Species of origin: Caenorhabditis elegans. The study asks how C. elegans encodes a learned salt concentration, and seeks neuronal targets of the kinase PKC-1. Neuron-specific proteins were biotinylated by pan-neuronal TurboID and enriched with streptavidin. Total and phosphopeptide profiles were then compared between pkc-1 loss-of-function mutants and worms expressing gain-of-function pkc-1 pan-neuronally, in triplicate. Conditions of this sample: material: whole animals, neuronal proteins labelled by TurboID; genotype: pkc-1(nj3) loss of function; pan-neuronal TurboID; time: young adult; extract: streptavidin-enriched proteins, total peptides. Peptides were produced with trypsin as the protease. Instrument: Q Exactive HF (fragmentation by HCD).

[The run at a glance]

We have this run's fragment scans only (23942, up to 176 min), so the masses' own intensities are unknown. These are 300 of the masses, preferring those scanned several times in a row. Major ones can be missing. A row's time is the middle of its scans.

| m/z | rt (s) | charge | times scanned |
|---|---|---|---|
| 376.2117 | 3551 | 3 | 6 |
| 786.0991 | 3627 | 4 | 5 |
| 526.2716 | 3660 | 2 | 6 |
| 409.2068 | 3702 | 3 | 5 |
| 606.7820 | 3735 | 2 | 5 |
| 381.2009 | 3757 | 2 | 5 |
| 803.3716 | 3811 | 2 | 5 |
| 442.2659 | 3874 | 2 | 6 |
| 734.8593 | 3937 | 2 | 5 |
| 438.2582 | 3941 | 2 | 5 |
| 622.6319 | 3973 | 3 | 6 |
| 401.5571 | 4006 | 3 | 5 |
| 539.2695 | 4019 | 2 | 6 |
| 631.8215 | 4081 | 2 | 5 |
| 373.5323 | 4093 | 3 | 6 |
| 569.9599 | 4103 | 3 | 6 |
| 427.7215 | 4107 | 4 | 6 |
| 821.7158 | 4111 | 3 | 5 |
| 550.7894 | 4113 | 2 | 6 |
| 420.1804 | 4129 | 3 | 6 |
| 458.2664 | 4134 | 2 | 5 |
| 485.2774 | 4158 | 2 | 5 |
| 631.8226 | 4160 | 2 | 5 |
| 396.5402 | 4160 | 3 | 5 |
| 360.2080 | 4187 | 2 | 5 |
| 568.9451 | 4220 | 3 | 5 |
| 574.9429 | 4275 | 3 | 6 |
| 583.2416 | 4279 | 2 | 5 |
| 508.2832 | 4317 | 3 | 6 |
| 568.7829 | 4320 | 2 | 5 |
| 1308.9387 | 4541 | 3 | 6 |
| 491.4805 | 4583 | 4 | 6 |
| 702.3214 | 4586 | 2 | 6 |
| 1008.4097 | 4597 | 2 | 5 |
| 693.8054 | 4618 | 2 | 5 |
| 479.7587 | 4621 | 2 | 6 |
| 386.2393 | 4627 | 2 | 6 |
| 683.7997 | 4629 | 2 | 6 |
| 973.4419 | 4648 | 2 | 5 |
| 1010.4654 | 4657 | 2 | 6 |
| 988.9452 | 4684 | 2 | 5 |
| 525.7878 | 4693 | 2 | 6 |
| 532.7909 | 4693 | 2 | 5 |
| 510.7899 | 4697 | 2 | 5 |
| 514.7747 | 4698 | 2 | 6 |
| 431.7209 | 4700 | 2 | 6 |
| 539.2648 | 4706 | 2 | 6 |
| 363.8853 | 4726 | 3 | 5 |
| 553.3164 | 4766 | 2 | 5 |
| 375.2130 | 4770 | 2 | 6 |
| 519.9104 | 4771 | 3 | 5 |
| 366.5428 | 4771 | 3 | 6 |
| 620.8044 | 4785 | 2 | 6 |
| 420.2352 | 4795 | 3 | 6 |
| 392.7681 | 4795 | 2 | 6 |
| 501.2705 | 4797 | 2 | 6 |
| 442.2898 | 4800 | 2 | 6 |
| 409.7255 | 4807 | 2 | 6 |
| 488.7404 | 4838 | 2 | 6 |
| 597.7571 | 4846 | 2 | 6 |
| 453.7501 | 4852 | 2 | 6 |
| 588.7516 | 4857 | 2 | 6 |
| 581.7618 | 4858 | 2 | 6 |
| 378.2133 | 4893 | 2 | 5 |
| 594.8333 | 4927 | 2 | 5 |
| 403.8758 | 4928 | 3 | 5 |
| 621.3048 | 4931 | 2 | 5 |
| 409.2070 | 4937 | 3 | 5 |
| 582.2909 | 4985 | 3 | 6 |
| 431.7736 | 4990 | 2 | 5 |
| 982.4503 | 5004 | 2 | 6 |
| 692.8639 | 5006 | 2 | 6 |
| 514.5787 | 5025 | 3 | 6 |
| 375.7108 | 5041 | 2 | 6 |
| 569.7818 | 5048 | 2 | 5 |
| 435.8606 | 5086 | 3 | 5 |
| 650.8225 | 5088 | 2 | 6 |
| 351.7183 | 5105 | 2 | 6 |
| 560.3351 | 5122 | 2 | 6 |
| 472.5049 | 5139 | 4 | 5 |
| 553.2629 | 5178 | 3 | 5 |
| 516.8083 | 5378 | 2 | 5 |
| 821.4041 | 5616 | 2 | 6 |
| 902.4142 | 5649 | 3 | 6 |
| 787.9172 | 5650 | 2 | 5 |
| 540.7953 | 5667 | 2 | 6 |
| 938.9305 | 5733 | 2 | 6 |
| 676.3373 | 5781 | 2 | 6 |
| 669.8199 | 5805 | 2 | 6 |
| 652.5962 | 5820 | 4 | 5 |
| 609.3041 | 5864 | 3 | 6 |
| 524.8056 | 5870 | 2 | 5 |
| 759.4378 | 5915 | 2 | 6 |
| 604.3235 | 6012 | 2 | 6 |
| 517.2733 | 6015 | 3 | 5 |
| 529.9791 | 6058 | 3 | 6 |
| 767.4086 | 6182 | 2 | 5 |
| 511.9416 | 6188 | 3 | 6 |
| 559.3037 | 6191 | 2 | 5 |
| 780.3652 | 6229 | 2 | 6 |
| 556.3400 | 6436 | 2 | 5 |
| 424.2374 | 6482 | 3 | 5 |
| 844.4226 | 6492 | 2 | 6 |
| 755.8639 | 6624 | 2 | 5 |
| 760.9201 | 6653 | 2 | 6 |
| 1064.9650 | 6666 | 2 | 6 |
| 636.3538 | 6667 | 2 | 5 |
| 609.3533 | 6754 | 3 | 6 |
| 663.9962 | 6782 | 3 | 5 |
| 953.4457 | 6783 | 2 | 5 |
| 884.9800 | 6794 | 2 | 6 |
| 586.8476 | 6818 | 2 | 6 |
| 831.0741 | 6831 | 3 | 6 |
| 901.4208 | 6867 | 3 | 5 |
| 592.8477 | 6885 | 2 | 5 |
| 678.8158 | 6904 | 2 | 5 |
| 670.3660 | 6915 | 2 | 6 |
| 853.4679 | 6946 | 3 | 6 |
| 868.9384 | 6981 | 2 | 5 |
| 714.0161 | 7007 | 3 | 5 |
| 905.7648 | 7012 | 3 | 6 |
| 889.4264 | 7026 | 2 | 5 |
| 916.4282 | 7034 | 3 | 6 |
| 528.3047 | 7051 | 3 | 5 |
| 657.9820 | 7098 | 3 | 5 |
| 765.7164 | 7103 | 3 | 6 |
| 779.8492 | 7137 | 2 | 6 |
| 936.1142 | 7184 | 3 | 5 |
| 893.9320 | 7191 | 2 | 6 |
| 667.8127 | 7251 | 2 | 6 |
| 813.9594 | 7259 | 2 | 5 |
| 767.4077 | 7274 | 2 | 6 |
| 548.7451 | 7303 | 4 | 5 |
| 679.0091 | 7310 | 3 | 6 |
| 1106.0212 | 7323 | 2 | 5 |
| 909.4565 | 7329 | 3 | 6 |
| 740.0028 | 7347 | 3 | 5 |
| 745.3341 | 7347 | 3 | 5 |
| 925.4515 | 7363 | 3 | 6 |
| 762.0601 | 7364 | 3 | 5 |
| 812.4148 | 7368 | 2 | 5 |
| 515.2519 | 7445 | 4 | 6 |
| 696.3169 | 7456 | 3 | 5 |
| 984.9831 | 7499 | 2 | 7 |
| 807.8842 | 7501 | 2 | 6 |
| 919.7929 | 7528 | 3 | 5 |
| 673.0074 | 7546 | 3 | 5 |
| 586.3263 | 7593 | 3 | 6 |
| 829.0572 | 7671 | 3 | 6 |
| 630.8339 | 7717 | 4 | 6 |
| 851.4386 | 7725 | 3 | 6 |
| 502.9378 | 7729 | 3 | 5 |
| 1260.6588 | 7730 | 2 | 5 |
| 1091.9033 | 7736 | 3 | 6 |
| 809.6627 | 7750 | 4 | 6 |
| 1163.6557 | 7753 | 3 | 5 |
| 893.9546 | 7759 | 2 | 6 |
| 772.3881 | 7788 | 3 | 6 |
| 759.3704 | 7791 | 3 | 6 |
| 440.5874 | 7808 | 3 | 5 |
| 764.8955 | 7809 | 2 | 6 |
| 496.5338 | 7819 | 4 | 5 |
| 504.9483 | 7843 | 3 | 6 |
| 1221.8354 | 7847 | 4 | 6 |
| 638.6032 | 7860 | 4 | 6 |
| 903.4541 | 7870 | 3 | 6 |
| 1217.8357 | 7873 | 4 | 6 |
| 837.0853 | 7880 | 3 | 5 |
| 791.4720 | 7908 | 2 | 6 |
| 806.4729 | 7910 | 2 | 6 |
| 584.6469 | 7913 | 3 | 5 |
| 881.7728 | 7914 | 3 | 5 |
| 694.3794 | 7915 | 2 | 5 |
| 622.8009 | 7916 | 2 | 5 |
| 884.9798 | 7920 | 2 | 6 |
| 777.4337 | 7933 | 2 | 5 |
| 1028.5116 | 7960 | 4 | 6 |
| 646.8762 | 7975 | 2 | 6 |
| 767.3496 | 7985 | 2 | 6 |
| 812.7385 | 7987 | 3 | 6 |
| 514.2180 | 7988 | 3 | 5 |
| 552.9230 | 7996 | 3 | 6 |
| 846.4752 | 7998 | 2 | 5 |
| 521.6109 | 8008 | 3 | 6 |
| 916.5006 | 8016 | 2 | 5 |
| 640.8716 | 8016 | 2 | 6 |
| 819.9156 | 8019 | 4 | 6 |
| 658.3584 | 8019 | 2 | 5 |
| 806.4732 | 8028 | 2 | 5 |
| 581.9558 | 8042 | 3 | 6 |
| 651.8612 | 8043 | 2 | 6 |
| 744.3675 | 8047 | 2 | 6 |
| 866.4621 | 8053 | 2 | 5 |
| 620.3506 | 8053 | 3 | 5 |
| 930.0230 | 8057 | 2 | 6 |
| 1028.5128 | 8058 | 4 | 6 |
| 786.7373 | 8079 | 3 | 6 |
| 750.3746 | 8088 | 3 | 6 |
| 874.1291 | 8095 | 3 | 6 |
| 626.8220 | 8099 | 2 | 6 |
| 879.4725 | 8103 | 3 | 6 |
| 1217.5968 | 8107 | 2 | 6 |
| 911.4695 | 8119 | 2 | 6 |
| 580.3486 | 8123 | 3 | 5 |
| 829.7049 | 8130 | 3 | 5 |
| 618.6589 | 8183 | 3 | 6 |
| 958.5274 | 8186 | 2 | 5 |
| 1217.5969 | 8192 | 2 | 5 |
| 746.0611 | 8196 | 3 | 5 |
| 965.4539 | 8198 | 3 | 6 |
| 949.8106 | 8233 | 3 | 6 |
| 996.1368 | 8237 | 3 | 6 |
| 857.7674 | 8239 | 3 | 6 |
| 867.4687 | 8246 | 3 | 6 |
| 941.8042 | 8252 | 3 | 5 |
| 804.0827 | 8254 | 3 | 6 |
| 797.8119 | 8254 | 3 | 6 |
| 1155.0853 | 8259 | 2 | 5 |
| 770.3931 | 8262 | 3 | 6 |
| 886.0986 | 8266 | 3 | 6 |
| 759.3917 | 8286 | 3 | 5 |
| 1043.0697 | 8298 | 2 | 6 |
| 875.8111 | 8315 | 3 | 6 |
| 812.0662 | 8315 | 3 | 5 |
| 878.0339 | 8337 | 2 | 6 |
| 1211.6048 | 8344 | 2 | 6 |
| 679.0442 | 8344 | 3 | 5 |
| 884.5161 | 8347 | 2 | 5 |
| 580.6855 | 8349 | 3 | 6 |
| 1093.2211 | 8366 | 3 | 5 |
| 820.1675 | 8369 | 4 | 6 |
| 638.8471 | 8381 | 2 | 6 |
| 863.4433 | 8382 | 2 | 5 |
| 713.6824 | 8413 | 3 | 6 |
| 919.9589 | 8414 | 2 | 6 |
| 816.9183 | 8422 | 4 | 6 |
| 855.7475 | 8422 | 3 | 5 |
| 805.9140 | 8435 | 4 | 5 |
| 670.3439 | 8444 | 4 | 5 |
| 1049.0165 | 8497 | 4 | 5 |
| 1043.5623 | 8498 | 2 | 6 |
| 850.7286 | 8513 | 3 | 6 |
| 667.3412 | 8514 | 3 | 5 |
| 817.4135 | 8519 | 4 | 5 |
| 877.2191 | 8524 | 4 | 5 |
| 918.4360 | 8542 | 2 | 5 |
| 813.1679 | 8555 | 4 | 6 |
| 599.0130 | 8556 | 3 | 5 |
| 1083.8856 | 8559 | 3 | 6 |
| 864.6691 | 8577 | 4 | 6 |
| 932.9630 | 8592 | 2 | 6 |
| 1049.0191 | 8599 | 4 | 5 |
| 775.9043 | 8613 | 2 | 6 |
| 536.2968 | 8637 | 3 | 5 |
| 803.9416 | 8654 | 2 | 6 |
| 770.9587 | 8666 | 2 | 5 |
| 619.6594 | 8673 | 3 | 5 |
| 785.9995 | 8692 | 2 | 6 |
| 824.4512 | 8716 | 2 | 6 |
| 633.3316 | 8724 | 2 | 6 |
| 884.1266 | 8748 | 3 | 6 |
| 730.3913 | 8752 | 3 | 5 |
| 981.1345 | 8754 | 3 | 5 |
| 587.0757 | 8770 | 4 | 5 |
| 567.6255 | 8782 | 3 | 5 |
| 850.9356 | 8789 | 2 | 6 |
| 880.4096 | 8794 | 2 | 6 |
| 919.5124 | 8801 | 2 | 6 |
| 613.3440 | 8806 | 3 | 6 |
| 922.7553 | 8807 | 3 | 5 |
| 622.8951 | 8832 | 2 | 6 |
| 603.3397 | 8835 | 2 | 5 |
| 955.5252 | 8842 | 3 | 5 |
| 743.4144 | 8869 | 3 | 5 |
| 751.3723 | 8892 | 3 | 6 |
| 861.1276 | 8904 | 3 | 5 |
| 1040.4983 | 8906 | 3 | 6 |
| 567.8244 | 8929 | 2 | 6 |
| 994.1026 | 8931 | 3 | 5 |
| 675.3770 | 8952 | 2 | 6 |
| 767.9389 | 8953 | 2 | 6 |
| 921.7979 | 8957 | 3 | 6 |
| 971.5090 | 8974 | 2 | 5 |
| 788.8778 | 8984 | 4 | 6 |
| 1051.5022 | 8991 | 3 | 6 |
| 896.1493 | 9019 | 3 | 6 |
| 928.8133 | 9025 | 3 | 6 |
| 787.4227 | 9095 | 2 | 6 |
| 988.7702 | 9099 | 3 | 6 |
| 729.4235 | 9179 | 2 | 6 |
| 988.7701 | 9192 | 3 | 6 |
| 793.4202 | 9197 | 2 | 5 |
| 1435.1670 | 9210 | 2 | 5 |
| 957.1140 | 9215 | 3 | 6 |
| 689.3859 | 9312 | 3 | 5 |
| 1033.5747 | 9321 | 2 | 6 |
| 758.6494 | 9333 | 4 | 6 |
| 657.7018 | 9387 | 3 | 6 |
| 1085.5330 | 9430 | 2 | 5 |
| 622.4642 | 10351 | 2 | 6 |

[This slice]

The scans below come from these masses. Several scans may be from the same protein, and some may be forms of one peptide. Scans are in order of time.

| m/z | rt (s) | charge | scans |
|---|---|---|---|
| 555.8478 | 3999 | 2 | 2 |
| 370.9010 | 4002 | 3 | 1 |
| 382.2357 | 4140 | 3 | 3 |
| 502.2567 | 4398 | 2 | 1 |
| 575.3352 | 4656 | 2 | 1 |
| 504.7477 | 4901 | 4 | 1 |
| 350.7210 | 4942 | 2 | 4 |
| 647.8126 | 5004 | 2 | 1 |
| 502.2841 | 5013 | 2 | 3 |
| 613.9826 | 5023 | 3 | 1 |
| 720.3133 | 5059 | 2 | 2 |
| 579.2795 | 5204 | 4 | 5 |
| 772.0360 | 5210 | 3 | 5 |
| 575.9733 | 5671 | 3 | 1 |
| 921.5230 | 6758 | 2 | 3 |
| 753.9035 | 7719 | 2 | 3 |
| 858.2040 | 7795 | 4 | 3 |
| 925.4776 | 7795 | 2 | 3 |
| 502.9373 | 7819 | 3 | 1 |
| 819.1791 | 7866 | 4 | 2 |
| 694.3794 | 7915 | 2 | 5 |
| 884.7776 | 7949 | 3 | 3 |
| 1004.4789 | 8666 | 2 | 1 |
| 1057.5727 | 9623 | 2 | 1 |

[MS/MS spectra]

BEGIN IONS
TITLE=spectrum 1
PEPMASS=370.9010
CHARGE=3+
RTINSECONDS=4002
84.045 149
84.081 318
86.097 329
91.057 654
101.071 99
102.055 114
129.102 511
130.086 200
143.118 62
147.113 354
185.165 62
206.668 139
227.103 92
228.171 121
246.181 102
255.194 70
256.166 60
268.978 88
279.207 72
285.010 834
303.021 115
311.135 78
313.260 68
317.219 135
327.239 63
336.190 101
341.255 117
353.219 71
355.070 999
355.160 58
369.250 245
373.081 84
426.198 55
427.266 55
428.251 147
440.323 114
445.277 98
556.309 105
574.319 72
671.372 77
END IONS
First choice: VKVLPEQAVK
Certainty: 0.99
Protein: Propionyl-CoA carboxylase alpha chain, mitochondrial (pcca-1, Q19842)
Identified fragments: [(84.045, "imm(E-H2O)"), (84.081, "imm(K-NH3)"), (86.097, "imm(L/I)"), (101.071, "imm(Q)"), (102.055, "imm(E)"), (129.102, "y1-H2O+"), (130.086, "y1-NH3+"), (147.113, "y1+"), (228.171, "b2+"), (246.181, "y2+"), (317.219, "y3+"), (327.239, "b3+"), (336.190, "y6++"), (341.255, "int. KVL"), (355.160, "int. PEQ"), (426.198, "int. PEQA"), (427.266, "y4-H2O+"), (428.251, "y4-NH3+"), (440.323, "b4+"), (445.277, "y4+"), (556.309, "y5-H2O+"), (574.319, "y5+"), (671.372, "y6+")]

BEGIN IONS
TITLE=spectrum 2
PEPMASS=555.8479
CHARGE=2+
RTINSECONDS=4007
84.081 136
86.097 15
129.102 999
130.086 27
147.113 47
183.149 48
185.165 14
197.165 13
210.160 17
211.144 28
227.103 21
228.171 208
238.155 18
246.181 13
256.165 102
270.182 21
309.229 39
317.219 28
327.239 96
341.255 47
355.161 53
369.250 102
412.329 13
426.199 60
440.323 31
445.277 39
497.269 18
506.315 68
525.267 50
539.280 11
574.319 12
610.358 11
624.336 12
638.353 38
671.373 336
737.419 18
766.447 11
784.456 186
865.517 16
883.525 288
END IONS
Same neutral mass as scan 1, at another charge and at about the same time. Shared peaks include that scan's b3+, b4+, y1+, y2+, y3+, y4+, y5+ and y6+.
First choice: VKVLPEQAVK
Certainty: 0.99
Protein: Propionyl-CoA carboxylase alpha chain, mitochondrial (pcca-1, Q19842)
Identified fragments: [(84.081, "imm(K-NH3)"), (86.097, "imm(L/I)"), (129.102, "y1-H2O+"), (130.086, "y1-NH3+"), (147.113, "y1+"), (210.160, "b2-H2O+"), (211.144, "b2-NH3+"), (227.103, "int. PE"), (228.171, "b2+"), (246.181, "y2+"), (309.229, "b3-H2O+"), (317.219, "y3+"), (327.239, "b3+"), (341.255, "int. KVL"), (355.161, "int. PEQ"), (412.329, "a4+"), (426.199, "int. PEQA"), (440.323, "b4+"), (445.277, "y4+"), (506.315, "y9++"), (525.267, "int. PEQAV"), (574.319, "y5+"), (671.373, "y6+"), (766.447, "y7-H2O+"), (784.456, "y7+"), (865.517, "b8+"), (883.525, "y8+")]

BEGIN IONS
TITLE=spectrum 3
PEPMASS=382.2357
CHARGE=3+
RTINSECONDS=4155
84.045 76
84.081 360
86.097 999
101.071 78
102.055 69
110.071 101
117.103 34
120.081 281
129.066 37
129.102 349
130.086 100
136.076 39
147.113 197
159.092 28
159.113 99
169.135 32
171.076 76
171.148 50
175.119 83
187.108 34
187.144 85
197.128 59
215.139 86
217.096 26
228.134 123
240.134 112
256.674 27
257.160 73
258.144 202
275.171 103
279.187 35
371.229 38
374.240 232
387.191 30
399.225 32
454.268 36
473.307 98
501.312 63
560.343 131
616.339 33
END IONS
First choice: IKELTSVVQK
Certainty: 0.99
Protein: Small ribosomal subunit protein uS3 (rps-3, P48152)
Identified fragments: [(84.045, "imm(E-H2O)"), (84.081, "imm(K-NH3)"), (86.097, "imm(L/I)"), (101.071, "imm(Q)"), (102.055, "imm(E)"), (129.102, "y1-H2O+"), (130.086, "y1-NH3+"), (147.113, "y1+"), (159.113, "int. SV-CO"), (187.108, "int. SV"), (187.144, "int. LT-CO"), (197.128, "int. LT-H2O"), (215.139, "int. LT"), (228.134, "int. VQ"), (257.160, "y2-H2O+"), (258.144, "y2-NH3+"), (275.171, "y2+"), (371.229, "b3+"), (374.240, "y3+"), (473.307, "y4+"), (560.343, "y5+")]

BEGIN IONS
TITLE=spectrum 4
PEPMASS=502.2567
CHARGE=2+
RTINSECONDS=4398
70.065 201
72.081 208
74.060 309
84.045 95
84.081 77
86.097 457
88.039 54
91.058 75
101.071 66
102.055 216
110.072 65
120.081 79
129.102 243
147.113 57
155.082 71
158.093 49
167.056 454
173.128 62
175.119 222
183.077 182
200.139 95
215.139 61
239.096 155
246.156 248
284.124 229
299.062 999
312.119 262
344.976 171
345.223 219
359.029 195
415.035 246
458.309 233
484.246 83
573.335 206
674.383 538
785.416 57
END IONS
First choice: [Acetyl]-GTETDIVAR
Certainty: 0.99
Protein: Arrestin C-terminal-like domain-containing protein (arrd-25, Q17624)
Identified fragments: [(72.081, "imm(V)"), (74.060, "imm(T)"), (84.045, "imm(E-H2O)"), (86.097, "imm(L/I)"), (88.039, "imm(D)"), (102.055, "imm(E)"), (158.093, "y1-NH3+"), (175.119, "y1+"), (183.077, "b2-H2O+"), (246.156, "y2+"), (312.119, "b3-H2O+"), (345.223, "y3+"), (458.309, "y4+"), (573.335, "y5+"), (674.383, "y6+"), (785.416, "y7-H2O+")]

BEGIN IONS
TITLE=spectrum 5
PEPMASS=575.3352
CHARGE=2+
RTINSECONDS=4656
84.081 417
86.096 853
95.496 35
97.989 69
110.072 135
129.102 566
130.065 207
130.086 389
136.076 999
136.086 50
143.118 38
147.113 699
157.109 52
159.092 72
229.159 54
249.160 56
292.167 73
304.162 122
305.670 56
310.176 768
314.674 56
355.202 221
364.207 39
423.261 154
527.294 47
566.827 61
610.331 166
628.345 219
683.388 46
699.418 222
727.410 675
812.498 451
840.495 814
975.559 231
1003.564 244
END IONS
First choice: RAGEITVLYK
Certainty: 0.99
Protein: Propionyl-CoA carboxylase alpha chain, mitochondrial (pcca-1, Q19842)
Identified fragments: [(84.081, "imm(K-NH3)"), (86.096, "imm(L/I)"), (129.102, "y1-H2O+"), (130.086, "y1-NH3+"), (136.076, "imm(Y)"), (147.113, "y1+"), (292.167, "y2-H2O+"), (305.670, "b6-H2O++"), (310.176, "y2+"), (314.674, "b6++"), (355.202, "b7-H2O++"), (364.207, "b7++"), (423.261, "y3+"), (527.294, "b5+"), (566.827, "parent-NH3++"), (610.331, "b6-H2O+"), (628.345, "b6+"), (699.418, "a7+"), (727.410, "b7+"), (812.498, "a8+"), (840.495, "b8+"), (975.559, "y9-H2O+"), (1003.564, "b9+")]

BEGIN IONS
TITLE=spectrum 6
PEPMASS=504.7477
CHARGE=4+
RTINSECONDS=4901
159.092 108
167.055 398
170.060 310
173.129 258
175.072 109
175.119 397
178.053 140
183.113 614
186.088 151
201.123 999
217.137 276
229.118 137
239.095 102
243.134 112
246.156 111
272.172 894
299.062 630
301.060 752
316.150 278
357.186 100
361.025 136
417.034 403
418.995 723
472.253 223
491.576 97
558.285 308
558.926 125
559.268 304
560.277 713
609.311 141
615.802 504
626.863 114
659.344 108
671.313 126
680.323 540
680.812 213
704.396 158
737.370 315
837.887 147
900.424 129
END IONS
First choice: EVLSDLEDSKYQHAEPR
Certainty: 0.99
Protein: AMP deaminase (ampd-1, A0A2C9C377)
Identified fragments: [(175.119, "y1+"), (201.123, "a2+"), (229.118, "b2+"), (243.134, "int. LE"), (272.172, "y2+"), (316.150, "int. LSD"), (472.253, "y4+"), (491.576, "y12+++"), (558.285, "y9++"), (558.926, "y14+++"), (609.311, "y5+"), (615.802, "y10++"), (671.313, "y11-H2O++"), (680.323, "y11++"), (737.370, "y6+"), (837.887, "y14++"), (900.424, "y7+")]

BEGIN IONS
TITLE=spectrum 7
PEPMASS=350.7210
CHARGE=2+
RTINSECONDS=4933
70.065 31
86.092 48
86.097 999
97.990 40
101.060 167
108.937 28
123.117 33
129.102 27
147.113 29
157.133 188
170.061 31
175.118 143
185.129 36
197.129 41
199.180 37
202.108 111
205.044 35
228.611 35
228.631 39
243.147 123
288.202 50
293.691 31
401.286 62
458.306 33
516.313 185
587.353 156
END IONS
First choice: LAALNAK
Certainty: 0.80
Protein: Nulp1-pending protein (CELE_K07A12.1, P90919), if the peptide is right
Identified fragments: [(86.097, "imm(L/I)"), (129.102, "y1-H2O+"), (147.113, "y1+"), (157.133, "a2+"), (185.129, "b2+"), (516.313, "y5+"), (587.353, "y6+")]

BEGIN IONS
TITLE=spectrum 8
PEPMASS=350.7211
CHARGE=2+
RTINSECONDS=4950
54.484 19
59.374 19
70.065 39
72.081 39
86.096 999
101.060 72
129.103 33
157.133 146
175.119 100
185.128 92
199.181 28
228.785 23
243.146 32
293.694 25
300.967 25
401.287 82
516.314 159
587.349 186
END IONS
First choice: LAALNAK
Certainty: 0.85
Protein: Nulp1-pending protein (CELE_K07A12.1, P90919)
Identified fragments: [(86.096, "imm(L/I)"), (129.103, "y1-H2O+"), (157.133, "a2+"), (185.128, "b2+"), (516.314, "y5+"), (587.349, "y6+")]

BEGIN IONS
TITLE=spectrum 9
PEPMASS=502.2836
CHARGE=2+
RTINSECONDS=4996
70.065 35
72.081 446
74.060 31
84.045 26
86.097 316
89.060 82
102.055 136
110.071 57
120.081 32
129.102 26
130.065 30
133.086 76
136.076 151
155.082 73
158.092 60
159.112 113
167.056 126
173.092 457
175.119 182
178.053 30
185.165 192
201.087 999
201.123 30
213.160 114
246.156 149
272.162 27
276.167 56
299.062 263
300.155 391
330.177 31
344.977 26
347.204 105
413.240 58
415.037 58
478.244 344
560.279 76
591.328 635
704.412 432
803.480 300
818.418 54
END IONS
First choice: AEVIIMATR
Certainty: 0.99
Protein: Small ribosomal subunit protein uS3 (rps-3, P48152)
Identified fragments: [(72.081, "imm(V)"), (74.060, "imm(T)"), (84.045, "imm(E-H2O)"), (86.097, "imm(L/I)"), (102.055, "imm(E)"), (158.092, "y1-NH3+"), (173.092, "a2+"), (175.119, "y1+"), (185.165, "int. VI-CO"), (201.087, "b2+"), (213.160, "int. VI"), (272.162, "a3+"), (276.167, "y2+"), (300.155, "b3+"), (330.177, "y3-NH3+"), (347.204, "y3+"), (413.240, "b4+"), (478.244, "y4+"), (591.328, "y5+"), (704.412, "y6+"), (803.480, "y7+")]

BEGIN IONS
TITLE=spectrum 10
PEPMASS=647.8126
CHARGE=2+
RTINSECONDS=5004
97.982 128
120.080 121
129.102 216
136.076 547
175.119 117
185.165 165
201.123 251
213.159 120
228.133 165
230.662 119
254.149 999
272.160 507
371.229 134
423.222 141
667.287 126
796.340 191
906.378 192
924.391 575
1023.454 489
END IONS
First choice: ASLVQEDEFEK
Certainty: 0.99
Protein: Arrestin C-terminal-like domain-containing protein (arrd-25, Q17624)
Identified fragments: [(120.080, "imm(F)"), (129.102, "y1-H2O+"), (185.165, "int. LV-CO"), (201.123, "int. SL"), (213.159, "int. LV"), (228.133, "int. VQ"), (254.149, "b3-H2O+"), (272.160, "b3+"), (371.229, "b4+"), (423.222, "y3+"), (667.287, "y5+"), (796.340, "y6+"), (906.378, "y7-H2O+"), (924.391, "y7+"), (1023.454, "y8+")]

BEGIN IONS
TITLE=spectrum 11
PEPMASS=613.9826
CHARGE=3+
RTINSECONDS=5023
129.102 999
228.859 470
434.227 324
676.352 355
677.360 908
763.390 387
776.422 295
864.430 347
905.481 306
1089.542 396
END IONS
First choice: FKTTAGAVEATSEITEGK
Certainty: 0.90
Protein: Nop domain-containing protein (nol-58, O45012)
Identified fragments: [(129.102, "y1-H2O+"), (434.227, "y4+"), (676.352, "y6+"), (677.360, "b7+"), (763.390, "y7+"), (776.422, "b8+"), (864.430, "y8+"), (905.481, "b9+")]

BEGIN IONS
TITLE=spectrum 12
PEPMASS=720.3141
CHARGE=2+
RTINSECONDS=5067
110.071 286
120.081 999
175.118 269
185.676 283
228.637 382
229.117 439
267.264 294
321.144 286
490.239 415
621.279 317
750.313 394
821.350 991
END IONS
First choice: IDFNEAEMGGSNR
Certainty: 0.99
Protein: Putative stoned B-like protein (unc-41, P90761)
Identified fragments: [(120.081, "imm(F)"), (175.118, "y1+"), (229.117, "b2+"), (490.239, "b4+"), (621.279, "y6+"), (750.313, "y7+"), (821.350, "y8+")]

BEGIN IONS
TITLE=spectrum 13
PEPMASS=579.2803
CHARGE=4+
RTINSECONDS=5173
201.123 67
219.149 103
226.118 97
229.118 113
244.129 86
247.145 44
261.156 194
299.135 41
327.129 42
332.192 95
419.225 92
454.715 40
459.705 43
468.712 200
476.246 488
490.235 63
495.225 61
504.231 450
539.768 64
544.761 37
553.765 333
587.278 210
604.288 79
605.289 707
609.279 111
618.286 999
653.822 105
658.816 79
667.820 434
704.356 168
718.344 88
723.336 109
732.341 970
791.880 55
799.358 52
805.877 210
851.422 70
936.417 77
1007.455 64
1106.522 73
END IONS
First choice: EGERPTEHAVEVEFVEGSANK
Certainty: 0.99
Protein: Propionyl-CoA carboxylase alpha chain, mitochondrial (pcca-1, Q19842)
Identified fragments: [(201.123, "int. VE-CO"), (219.149, "int. FV-CO"), (229.118, "int. VE"), (244.129, "y2-NH3+"), (247.145, "int. FV"), (261.156, "y2+"), (332.192, "y3+"), (419.225, "y4+"), (459.705, "b8-H2O++"), (468.712, "b8++"), (476.246, "y5+"), (495.225, "b9-H2O++"), (504.231, "b9++"), (544.761, "b10-H2O++"), (553.765, "b10++"), (587.278, "y6-H2O+"), (605.289, "y6+"), (609.279, "b11-H2O++"), (618.286, "b11++"), (658.816, "b12-H2O++"), (667.820, "b12++"), (704.356, "y7+"), (723.336, "b20+++"), (732.341, "b13++"), (799.358, "b7+"), (805.877, "b14++"), (851.422, "y8+"), (936.417, "b8+"), (1007.455, "b9+"), (1106.522, "b10+")]

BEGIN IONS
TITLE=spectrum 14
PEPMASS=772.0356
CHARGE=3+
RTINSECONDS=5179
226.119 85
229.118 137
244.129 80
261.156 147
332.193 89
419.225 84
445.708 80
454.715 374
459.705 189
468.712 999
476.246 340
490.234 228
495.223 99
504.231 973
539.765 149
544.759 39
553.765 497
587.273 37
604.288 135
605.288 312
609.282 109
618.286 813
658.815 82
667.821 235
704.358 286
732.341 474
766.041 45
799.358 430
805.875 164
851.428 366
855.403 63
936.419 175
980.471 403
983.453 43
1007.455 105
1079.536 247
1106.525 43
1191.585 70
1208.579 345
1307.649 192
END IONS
Same neutral mass as scan 13, at another charge and at about the same time. Shared peaks include scan 13's b14++, y2+, y3+, y4+, y5+, y6+, y7+ and y8+.
First choice: EGERPTEHAVEVEFVEGSANK
Certainty: 0.99
Protein: Propionyl-CoA carboxylase alpha chain, mitochondrial (pcca-1, Q19842)
Identified fragments: [(229.118, "int. VE"), (244.129, "y2-NH3+"), (261.156, "y2+"), (332.193, "y3+"), (419.225, "y4+"), (459.705, "b8-H2O++"), (468.712, "b8++"), (476.246, "y5+"), (495.223, "b9-H2O++"), (504.231, "b9++"), (544.759, "b10-H2O++"), (553.765, "b10++"), (587.273, "y6-H2O+"), (605.288, "y6+"), (609.282, "b11-H2O++"), (618.286, "b11++"), (658.815, "b12-H2O++"), (667.821, "b12++"), (704.358, "y7+"), (732.341, "b13++"), (766.041, "parent-H2O+++"), (799.358, "b7+"), (805.875, "b14++"), (851.428, "y8+"), (855.403, "b15++"), (936.419, "b8+"), (980.471, "y9+"), (983.453, "b18-NH3++"), (1007.455, "b9+"), (1079.536, "y10+"), (1106.525, "b10+"), (1208.579, "y11+"), (1307.649, "y12+")]

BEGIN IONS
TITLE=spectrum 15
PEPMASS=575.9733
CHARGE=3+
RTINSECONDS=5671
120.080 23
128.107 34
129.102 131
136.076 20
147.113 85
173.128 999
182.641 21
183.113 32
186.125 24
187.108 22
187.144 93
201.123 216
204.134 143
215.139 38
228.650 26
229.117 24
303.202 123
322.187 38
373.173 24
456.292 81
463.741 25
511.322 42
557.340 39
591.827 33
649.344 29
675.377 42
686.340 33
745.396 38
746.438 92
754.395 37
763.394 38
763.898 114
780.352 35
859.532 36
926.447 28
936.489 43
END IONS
First choice: SIEVDGEHITTQIVGK
Certainty: 0.99
Protein: Propionyl-CoA carboxylase alpha chain, mitochondrial (pcca-1, Q19842)
Identified fragments: [(129.102, "y1-H2O+"), (147.113, "y1+"), (173.128, "a2+"), (183.113, "b2-H2O+"), (186.125, "y2-H2O+"), (187.108, "y2-NH3+"), (187.144, "int. IT-CO"), (201.123, "b2+"), (204.134, "y2+"), (215.139, "int. IT"), (229.117, "int. EV"), (303.202, "y3+"), (591.827, "y11++"), (649.344, "y12++"), (746.438, "y7+"), (754.395, "y14-H2O++"), (763.394, "y14++"), (859.532, "y8+")]

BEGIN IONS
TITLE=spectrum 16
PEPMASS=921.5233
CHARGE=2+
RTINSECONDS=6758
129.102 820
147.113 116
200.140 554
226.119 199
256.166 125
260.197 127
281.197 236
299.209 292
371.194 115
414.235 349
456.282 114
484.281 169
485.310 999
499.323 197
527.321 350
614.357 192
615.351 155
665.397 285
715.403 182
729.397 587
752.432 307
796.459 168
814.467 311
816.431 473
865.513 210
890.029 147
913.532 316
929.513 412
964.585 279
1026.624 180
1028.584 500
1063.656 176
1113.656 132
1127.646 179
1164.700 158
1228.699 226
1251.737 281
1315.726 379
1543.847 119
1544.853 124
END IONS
First choice: AKVDLSTVVLSPM[Oxidation]PGAIK
Certainty: 0.99
Protein: Propionyl-CoA carboxylase alpha chain, mitochondrial (pcca-1, Q19842)
Identified fragments: [(129.102, "y1-H2O+"), (147.113, "y1+"), (200.140, "b2+"), (226.119, "int. PGA"), (260.197, "y2+"), (281.197, "b3-H2O+"), (299.209, "b3+"), (414.235, "b4+"), (456.282, "int. KVDL"), (485.310, "y5+"), (499.323, "a5+"), (527.321, "b5+"), (614.357, "b6+"), (665.397, "y7-CH4SO+"), (715.403, "b7+"), (729.397, "y7+"), (752.432, "y8-CH4SO+"), (796.459, "b8-H2O+"), (814.467, "b8+"), (816.431, "y8+"), (865.513, "y9-CH4SO+"), (913.532, "b9+"), (929.513, "y9+"), (964.585, "y10-CH4SO+"), (1026.624, "b10+"), (1028.584, "y10+"), (1063.656, "y11-CH4SO+"), (1113.656, "b11+"), (1127.646, "y11+"), (1164.700, "y12-CH4SO+"), (1228.699, "y12+"), (1251.737, "y13-CH4SO+"), (1315.726, "y13+"), (1543.847, "y15+"), (1544.853, "y15+ iso1")]

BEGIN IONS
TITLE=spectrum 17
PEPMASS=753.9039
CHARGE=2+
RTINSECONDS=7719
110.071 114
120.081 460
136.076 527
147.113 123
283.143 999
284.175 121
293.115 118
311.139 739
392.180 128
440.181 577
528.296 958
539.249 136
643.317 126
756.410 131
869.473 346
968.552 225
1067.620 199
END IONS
First choice: FYEVVLIDPFHK
Certainty: 0.99
Protein: Large ribosomal subunit protein eL15 (rpl-15, P91374)
Identified fragments: [(110.071, "imm(H)"), (120.081, "imm(F)"), (136.076, "imm(Y)"), (147.113, "y1+"), (283.143, "a2+"), (284.175, "y2+"), (293.115, "int. YE"), (311.139, "b2+"), (392.180, "int. YEV"), (440.181, "b3+"), (528.296, "y4+"), (539.249, "b4+"), (643.317, "y5+"), (756.410, "y6+"), (869.473, "y7+"), (968.552, "y8+"), (1067.620, "y9+")]

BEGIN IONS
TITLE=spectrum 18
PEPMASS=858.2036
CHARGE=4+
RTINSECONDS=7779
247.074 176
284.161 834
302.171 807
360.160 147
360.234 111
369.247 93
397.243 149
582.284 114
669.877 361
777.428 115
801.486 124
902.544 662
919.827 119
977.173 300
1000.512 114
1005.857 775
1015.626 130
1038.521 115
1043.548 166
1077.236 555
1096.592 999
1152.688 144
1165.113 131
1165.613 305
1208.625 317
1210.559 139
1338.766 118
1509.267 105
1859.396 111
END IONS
First choice: TVTISGDLNLSHPVNSIEVDGEHITTQIVGKR
Certainty: 0.90
Protein: Propionyl-CoA carboxylase alpha chain, mitochondrial (pcca-1, Q19842)
Identified fragments: [(284.161, "b3-H2O+"), (302.171, "b3+"), (360.234, "y3+"), (397.243, "b4-H2O+"), (669.877, "y12++"), (801.486, "y7+"), (902.544, "y8+"), (1005.857, "y28+++"), (1015.626, "y9+"), (1043.548, "y29+++"), (1077.236, "y30+++"), (1096.592, "y20++"), (1152.688, "y10+"), (1165.113, "y21++"), (1165.613, "y21++ iso1"), (1208.625, "y22++"), (1338.766, "y12+")]

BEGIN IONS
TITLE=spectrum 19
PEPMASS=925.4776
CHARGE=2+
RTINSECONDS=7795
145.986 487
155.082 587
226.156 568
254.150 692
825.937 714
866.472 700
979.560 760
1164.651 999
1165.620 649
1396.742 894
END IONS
First choice: AEPGVTMGQLSQYLISR
Certainty: 0.90
Protein: Delta(24)-sterol reductase homolog dhcr-24 (dhcr-24, O17397)
Identified fragments: [(155.082, "int. PG"), (254.150, "int. PGV"), (866.472, "y7+"), (979.560, "y8+"), (1164.651, "y10+"), (1396.742, "y12+")]

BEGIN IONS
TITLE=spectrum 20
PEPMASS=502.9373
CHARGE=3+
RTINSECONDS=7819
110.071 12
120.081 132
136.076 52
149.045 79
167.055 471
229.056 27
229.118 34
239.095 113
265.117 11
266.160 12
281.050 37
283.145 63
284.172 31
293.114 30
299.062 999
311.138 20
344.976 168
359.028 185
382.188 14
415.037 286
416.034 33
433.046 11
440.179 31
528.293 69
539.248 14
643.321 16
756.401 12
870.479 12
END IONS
The same neutral mass as scan 17, at another charge, but 2 min later. The peaks in common include that scan's b2+, b3+, b4+, y2+, y4+, y5+ and y6+.
First choice: FYEVVLIDPFHK
Certainty: 0.99
Protein: Large ribosomal subunit protein eL15 (rpl-15, P91374)
Identified fragments: [(110.071, "imm(H)"), (120.081, "imm(F)"), (136.076, "imm(Y)"), (266.160, "y2-H2O+"), (283.145, "a2+"), (284.172, "y2+"), (311.138, "b2+"), (440.179, "b3+"), (528.293, "y4+"), (539.248, "b4+"), (643.321, "y5+"), (756.401, "y6+")]

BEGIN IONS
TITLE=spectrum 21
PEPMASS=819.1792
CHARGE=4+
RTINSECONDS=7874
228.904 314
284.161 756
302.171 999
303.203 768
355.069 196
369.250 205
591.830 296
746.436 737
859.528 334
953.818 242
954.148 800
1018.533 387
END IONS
Against scan 18, the neutral mass is about 156.10 Da lighter. Shared peaks include scan 18's b3+. Shifted by that mass, divided by the ion's charge: scan 18's y8+ to 746.436 (y7+ here), y9+ to 859.528 (y8+ here), y12++ to 591.830 (y11++ here), y20++ to 1018.533 (y19++ here), y28+++ to 953.818 (y27+++ here).
First choice: TVTISGDLNLSHPVNSIEVDGEHITTQIVGK
Certainty: 0.60
Protein: Propionyl-CoA carboxylase alpha chain, mitochondrial (pcca-1, Q19842), if the peptide is right
Identified fragments: [(284.161, "b3-H2O+"), (302.171, "b3+"), (303.203, "y3+"), (591.830, "y11++"), (746.436, "y7+"), (859.528, "y8+"), (953.818, "y27+++"), (954.148, "y27+++ iso1"), (1018.533, "y19++")]

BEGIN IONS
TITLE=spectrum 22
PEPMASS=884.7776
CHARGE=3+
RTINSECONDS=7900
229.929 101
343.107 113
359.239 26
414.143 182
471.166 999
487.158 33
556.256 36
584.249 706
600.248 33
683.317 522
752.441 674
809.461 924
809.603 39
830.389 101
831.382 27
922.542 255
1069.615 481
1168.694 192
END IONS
First choice: no reliable match
Part of the spectrum fits: C[Carbamidomethyl]AQAGLVFIGPPAQAIR, 2+, precursor 884.98. Ions: y3+ 359.239, y7+ 752.441, y8+ 809.461, y9+ 922.542, y10+ 1069.615

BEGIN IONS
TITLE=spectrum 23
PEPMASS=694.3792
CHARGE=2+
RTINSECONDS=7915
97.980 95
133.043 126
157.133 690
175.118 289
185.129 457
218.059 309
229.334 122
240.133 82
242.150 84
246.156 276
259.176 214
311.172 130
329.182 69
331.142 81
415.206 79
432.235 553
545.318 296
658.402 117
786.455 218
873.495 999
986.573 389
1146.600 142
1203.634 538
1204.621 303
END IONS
First choice: ALGC[Carbamidomethyl]LSQLIWAR
Certainty: 0.99
Protein: Probable citrate synthase, mitochondrial (cts-1, P34575)
Identified fragments: [(133.043, "imm(C(cam))"), (157.133, "a2+"), (175.118, "y1+"), (185.129, "b2+"), (218.059, "int. GC[Carbamidomethyl]"), (242.150, "b3+"), (246.156, "y2+"), (311.172, "int. LSQ-H2O"), (329.182, "int. LSQ"), (331.142, "int. LGC[Carbamidomethyl]"), (415.206, "y3-NH3+"), (432.235, "y3+"), (545.318, "y4+"), (658.402, "y5+"), (786.455, "y6+"), (873.495, "y7+"), (986.573, "y8+"), (1146.600, "y9+"), (1203.634, "y10+")]

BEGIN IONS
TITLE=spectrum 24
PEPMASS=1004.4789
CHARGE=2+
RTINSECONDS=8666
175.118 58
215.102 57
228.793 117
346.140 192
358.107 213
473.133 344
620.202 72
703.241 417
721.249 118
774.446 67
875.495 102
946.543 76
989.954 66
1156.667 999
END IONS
First choice: C[Pyro-carbamidomethyl]DVDFTMPLATVSNTVVR
Certainty: 0.70
Protein: Putative stoned B-like protein (unc-41, P90761), if the peptide is right
Identified fragments: [(175.118, "y1+"), (215.102, "int. DV"), (358.107, "b3+"), (473.133, "b4+"), (620.202, "b5+"), (703.241, "b6-H2O+"), (721.249, "b6+"), (774.446, "y7+"), (875.495, "y8+"), (1156.667, "y11+")]

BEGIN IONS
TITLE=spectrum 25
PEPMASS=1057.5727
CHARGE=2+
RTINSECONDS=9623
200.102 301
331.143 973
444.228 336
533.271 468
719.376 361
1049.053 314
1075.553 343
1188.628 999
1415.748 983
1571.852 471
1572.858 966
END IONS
First choice: QAMLVGVNLLADAVSVTMGPK
Certainty: 0.90
Protein: Chaperonin homolog Hsp-60, mitochondrial (hsp-60, P50140)
Identified fragments: [(200.102, "b2+"), (331.143, "b3+"), (444.228, "b4+"), (533.271, "y5+"), (719.376, "y7+"), (1049.053, "parent-NH3++"), (1075.553, "y11+"), (1188.628, "y12+"), (1415.748, "y14+"), (1571.852, "y16+")]

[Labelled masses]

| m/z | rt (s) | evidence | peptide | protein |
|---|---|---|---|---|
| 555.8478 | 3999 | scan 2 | VKVLPEQAVK | pcca-1 |
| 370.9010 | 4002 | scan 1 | VKVLPEQAVK | pcca-1 |
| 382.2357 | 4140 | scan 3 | IKELTSVVQK | rps-3 |
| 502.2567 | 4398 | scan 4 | [Acetyl]-GTETDIVAR | arrd-25 |
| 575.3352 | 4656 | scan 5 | RAGEITVLYK | pcca-1 |
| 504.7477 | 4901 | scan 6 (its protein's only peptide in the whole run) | EVLSDLEDSKYQHAEPR | ampd-1 (rests on one peptide) |
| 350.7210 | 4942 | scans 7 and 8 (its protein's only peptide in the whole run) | LAALNAK | Nulp1-pending protein (P90919) (rests on one peptide) |
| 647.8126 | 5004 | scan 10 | ASLVQEDEFEK | arrd-25 |
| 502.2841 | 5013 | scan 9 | AEVIIMATR | rps-3 |
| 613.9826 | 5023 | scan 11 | FKTTAGAVEATSEITEGK | nol-58 |
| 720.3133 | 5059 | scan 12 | IDFNEAEMGGSNR | unc-41 |
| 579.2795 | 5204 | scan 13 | EGERPTEHAVEVEFVEGSANK | pcca-1 |
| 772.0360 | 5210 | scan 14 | EGERPTEHAVEVEFVEGSANK | pcca-1 |
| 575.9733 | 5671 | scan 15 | SIEVDGEHITTQIVGK | pcca-1 |
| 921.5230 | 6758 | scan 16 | AKVDLSTVVLSPM[Oxidation]PGAIK | pcca-1 |
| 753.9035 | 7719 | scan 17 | FYEVVLIDPFHK | rpl-15 |
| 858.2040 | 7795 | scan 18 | TVTISGDLNLSHPVNSIEVDGEHITTQIVGKR | pcca-1 |
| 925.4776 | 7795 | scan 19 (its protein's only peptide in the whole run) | AEPGVTMGQLSQYLISR | dhcr-24 (rests on one peptide) |
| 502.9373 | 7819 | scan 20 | FYEVVLIDPFHK | rpl-15 |
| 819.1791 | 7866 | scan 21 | TVTISGDLNLSHPVNSIEVDGEHITTQIVGK (uncertain) | pcca-1, if the peptide is right |
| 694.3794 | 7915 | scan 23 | ALGC[Carbamidomethyl]LSQLIWAR | cts-1 |
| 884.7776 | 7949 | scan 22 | unknown | - |
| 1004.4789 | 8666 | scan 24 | C[Pyro-carbamidomethyl]DVDFTMPLATVSNTVVR (uncertain) | unc-41, if the peptide is right |
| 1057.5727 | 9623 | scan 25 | QAMLVGVNLLADAVSVTMGPK | hsp-60 |

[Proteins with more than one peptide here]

- Scans 1, 2, 5, 13, 14, 15, 16 and 18: 6 peptides of Propionyl-CoA carboxylase alpha chain, mitochondrial (pcca-1, Q19842). These scans cover residues 557-577, 586-626, 632-641 and 650-667 of its 724 residues. Scan 21 may belong here too.
- Scans 3 and 9: 2 peptides of Small ribosomal subunit protein uS3 (rps-3, P48152). These scans cover residues 48-56 and 68-77 of its 247 residues.
- Scans 4 and 10: 2 peptides of Arrestin C-terminal-like domain-containing protein (arrd-25, Q17624). These scans cover residues 2-10 and 127-137 of its 584 residues.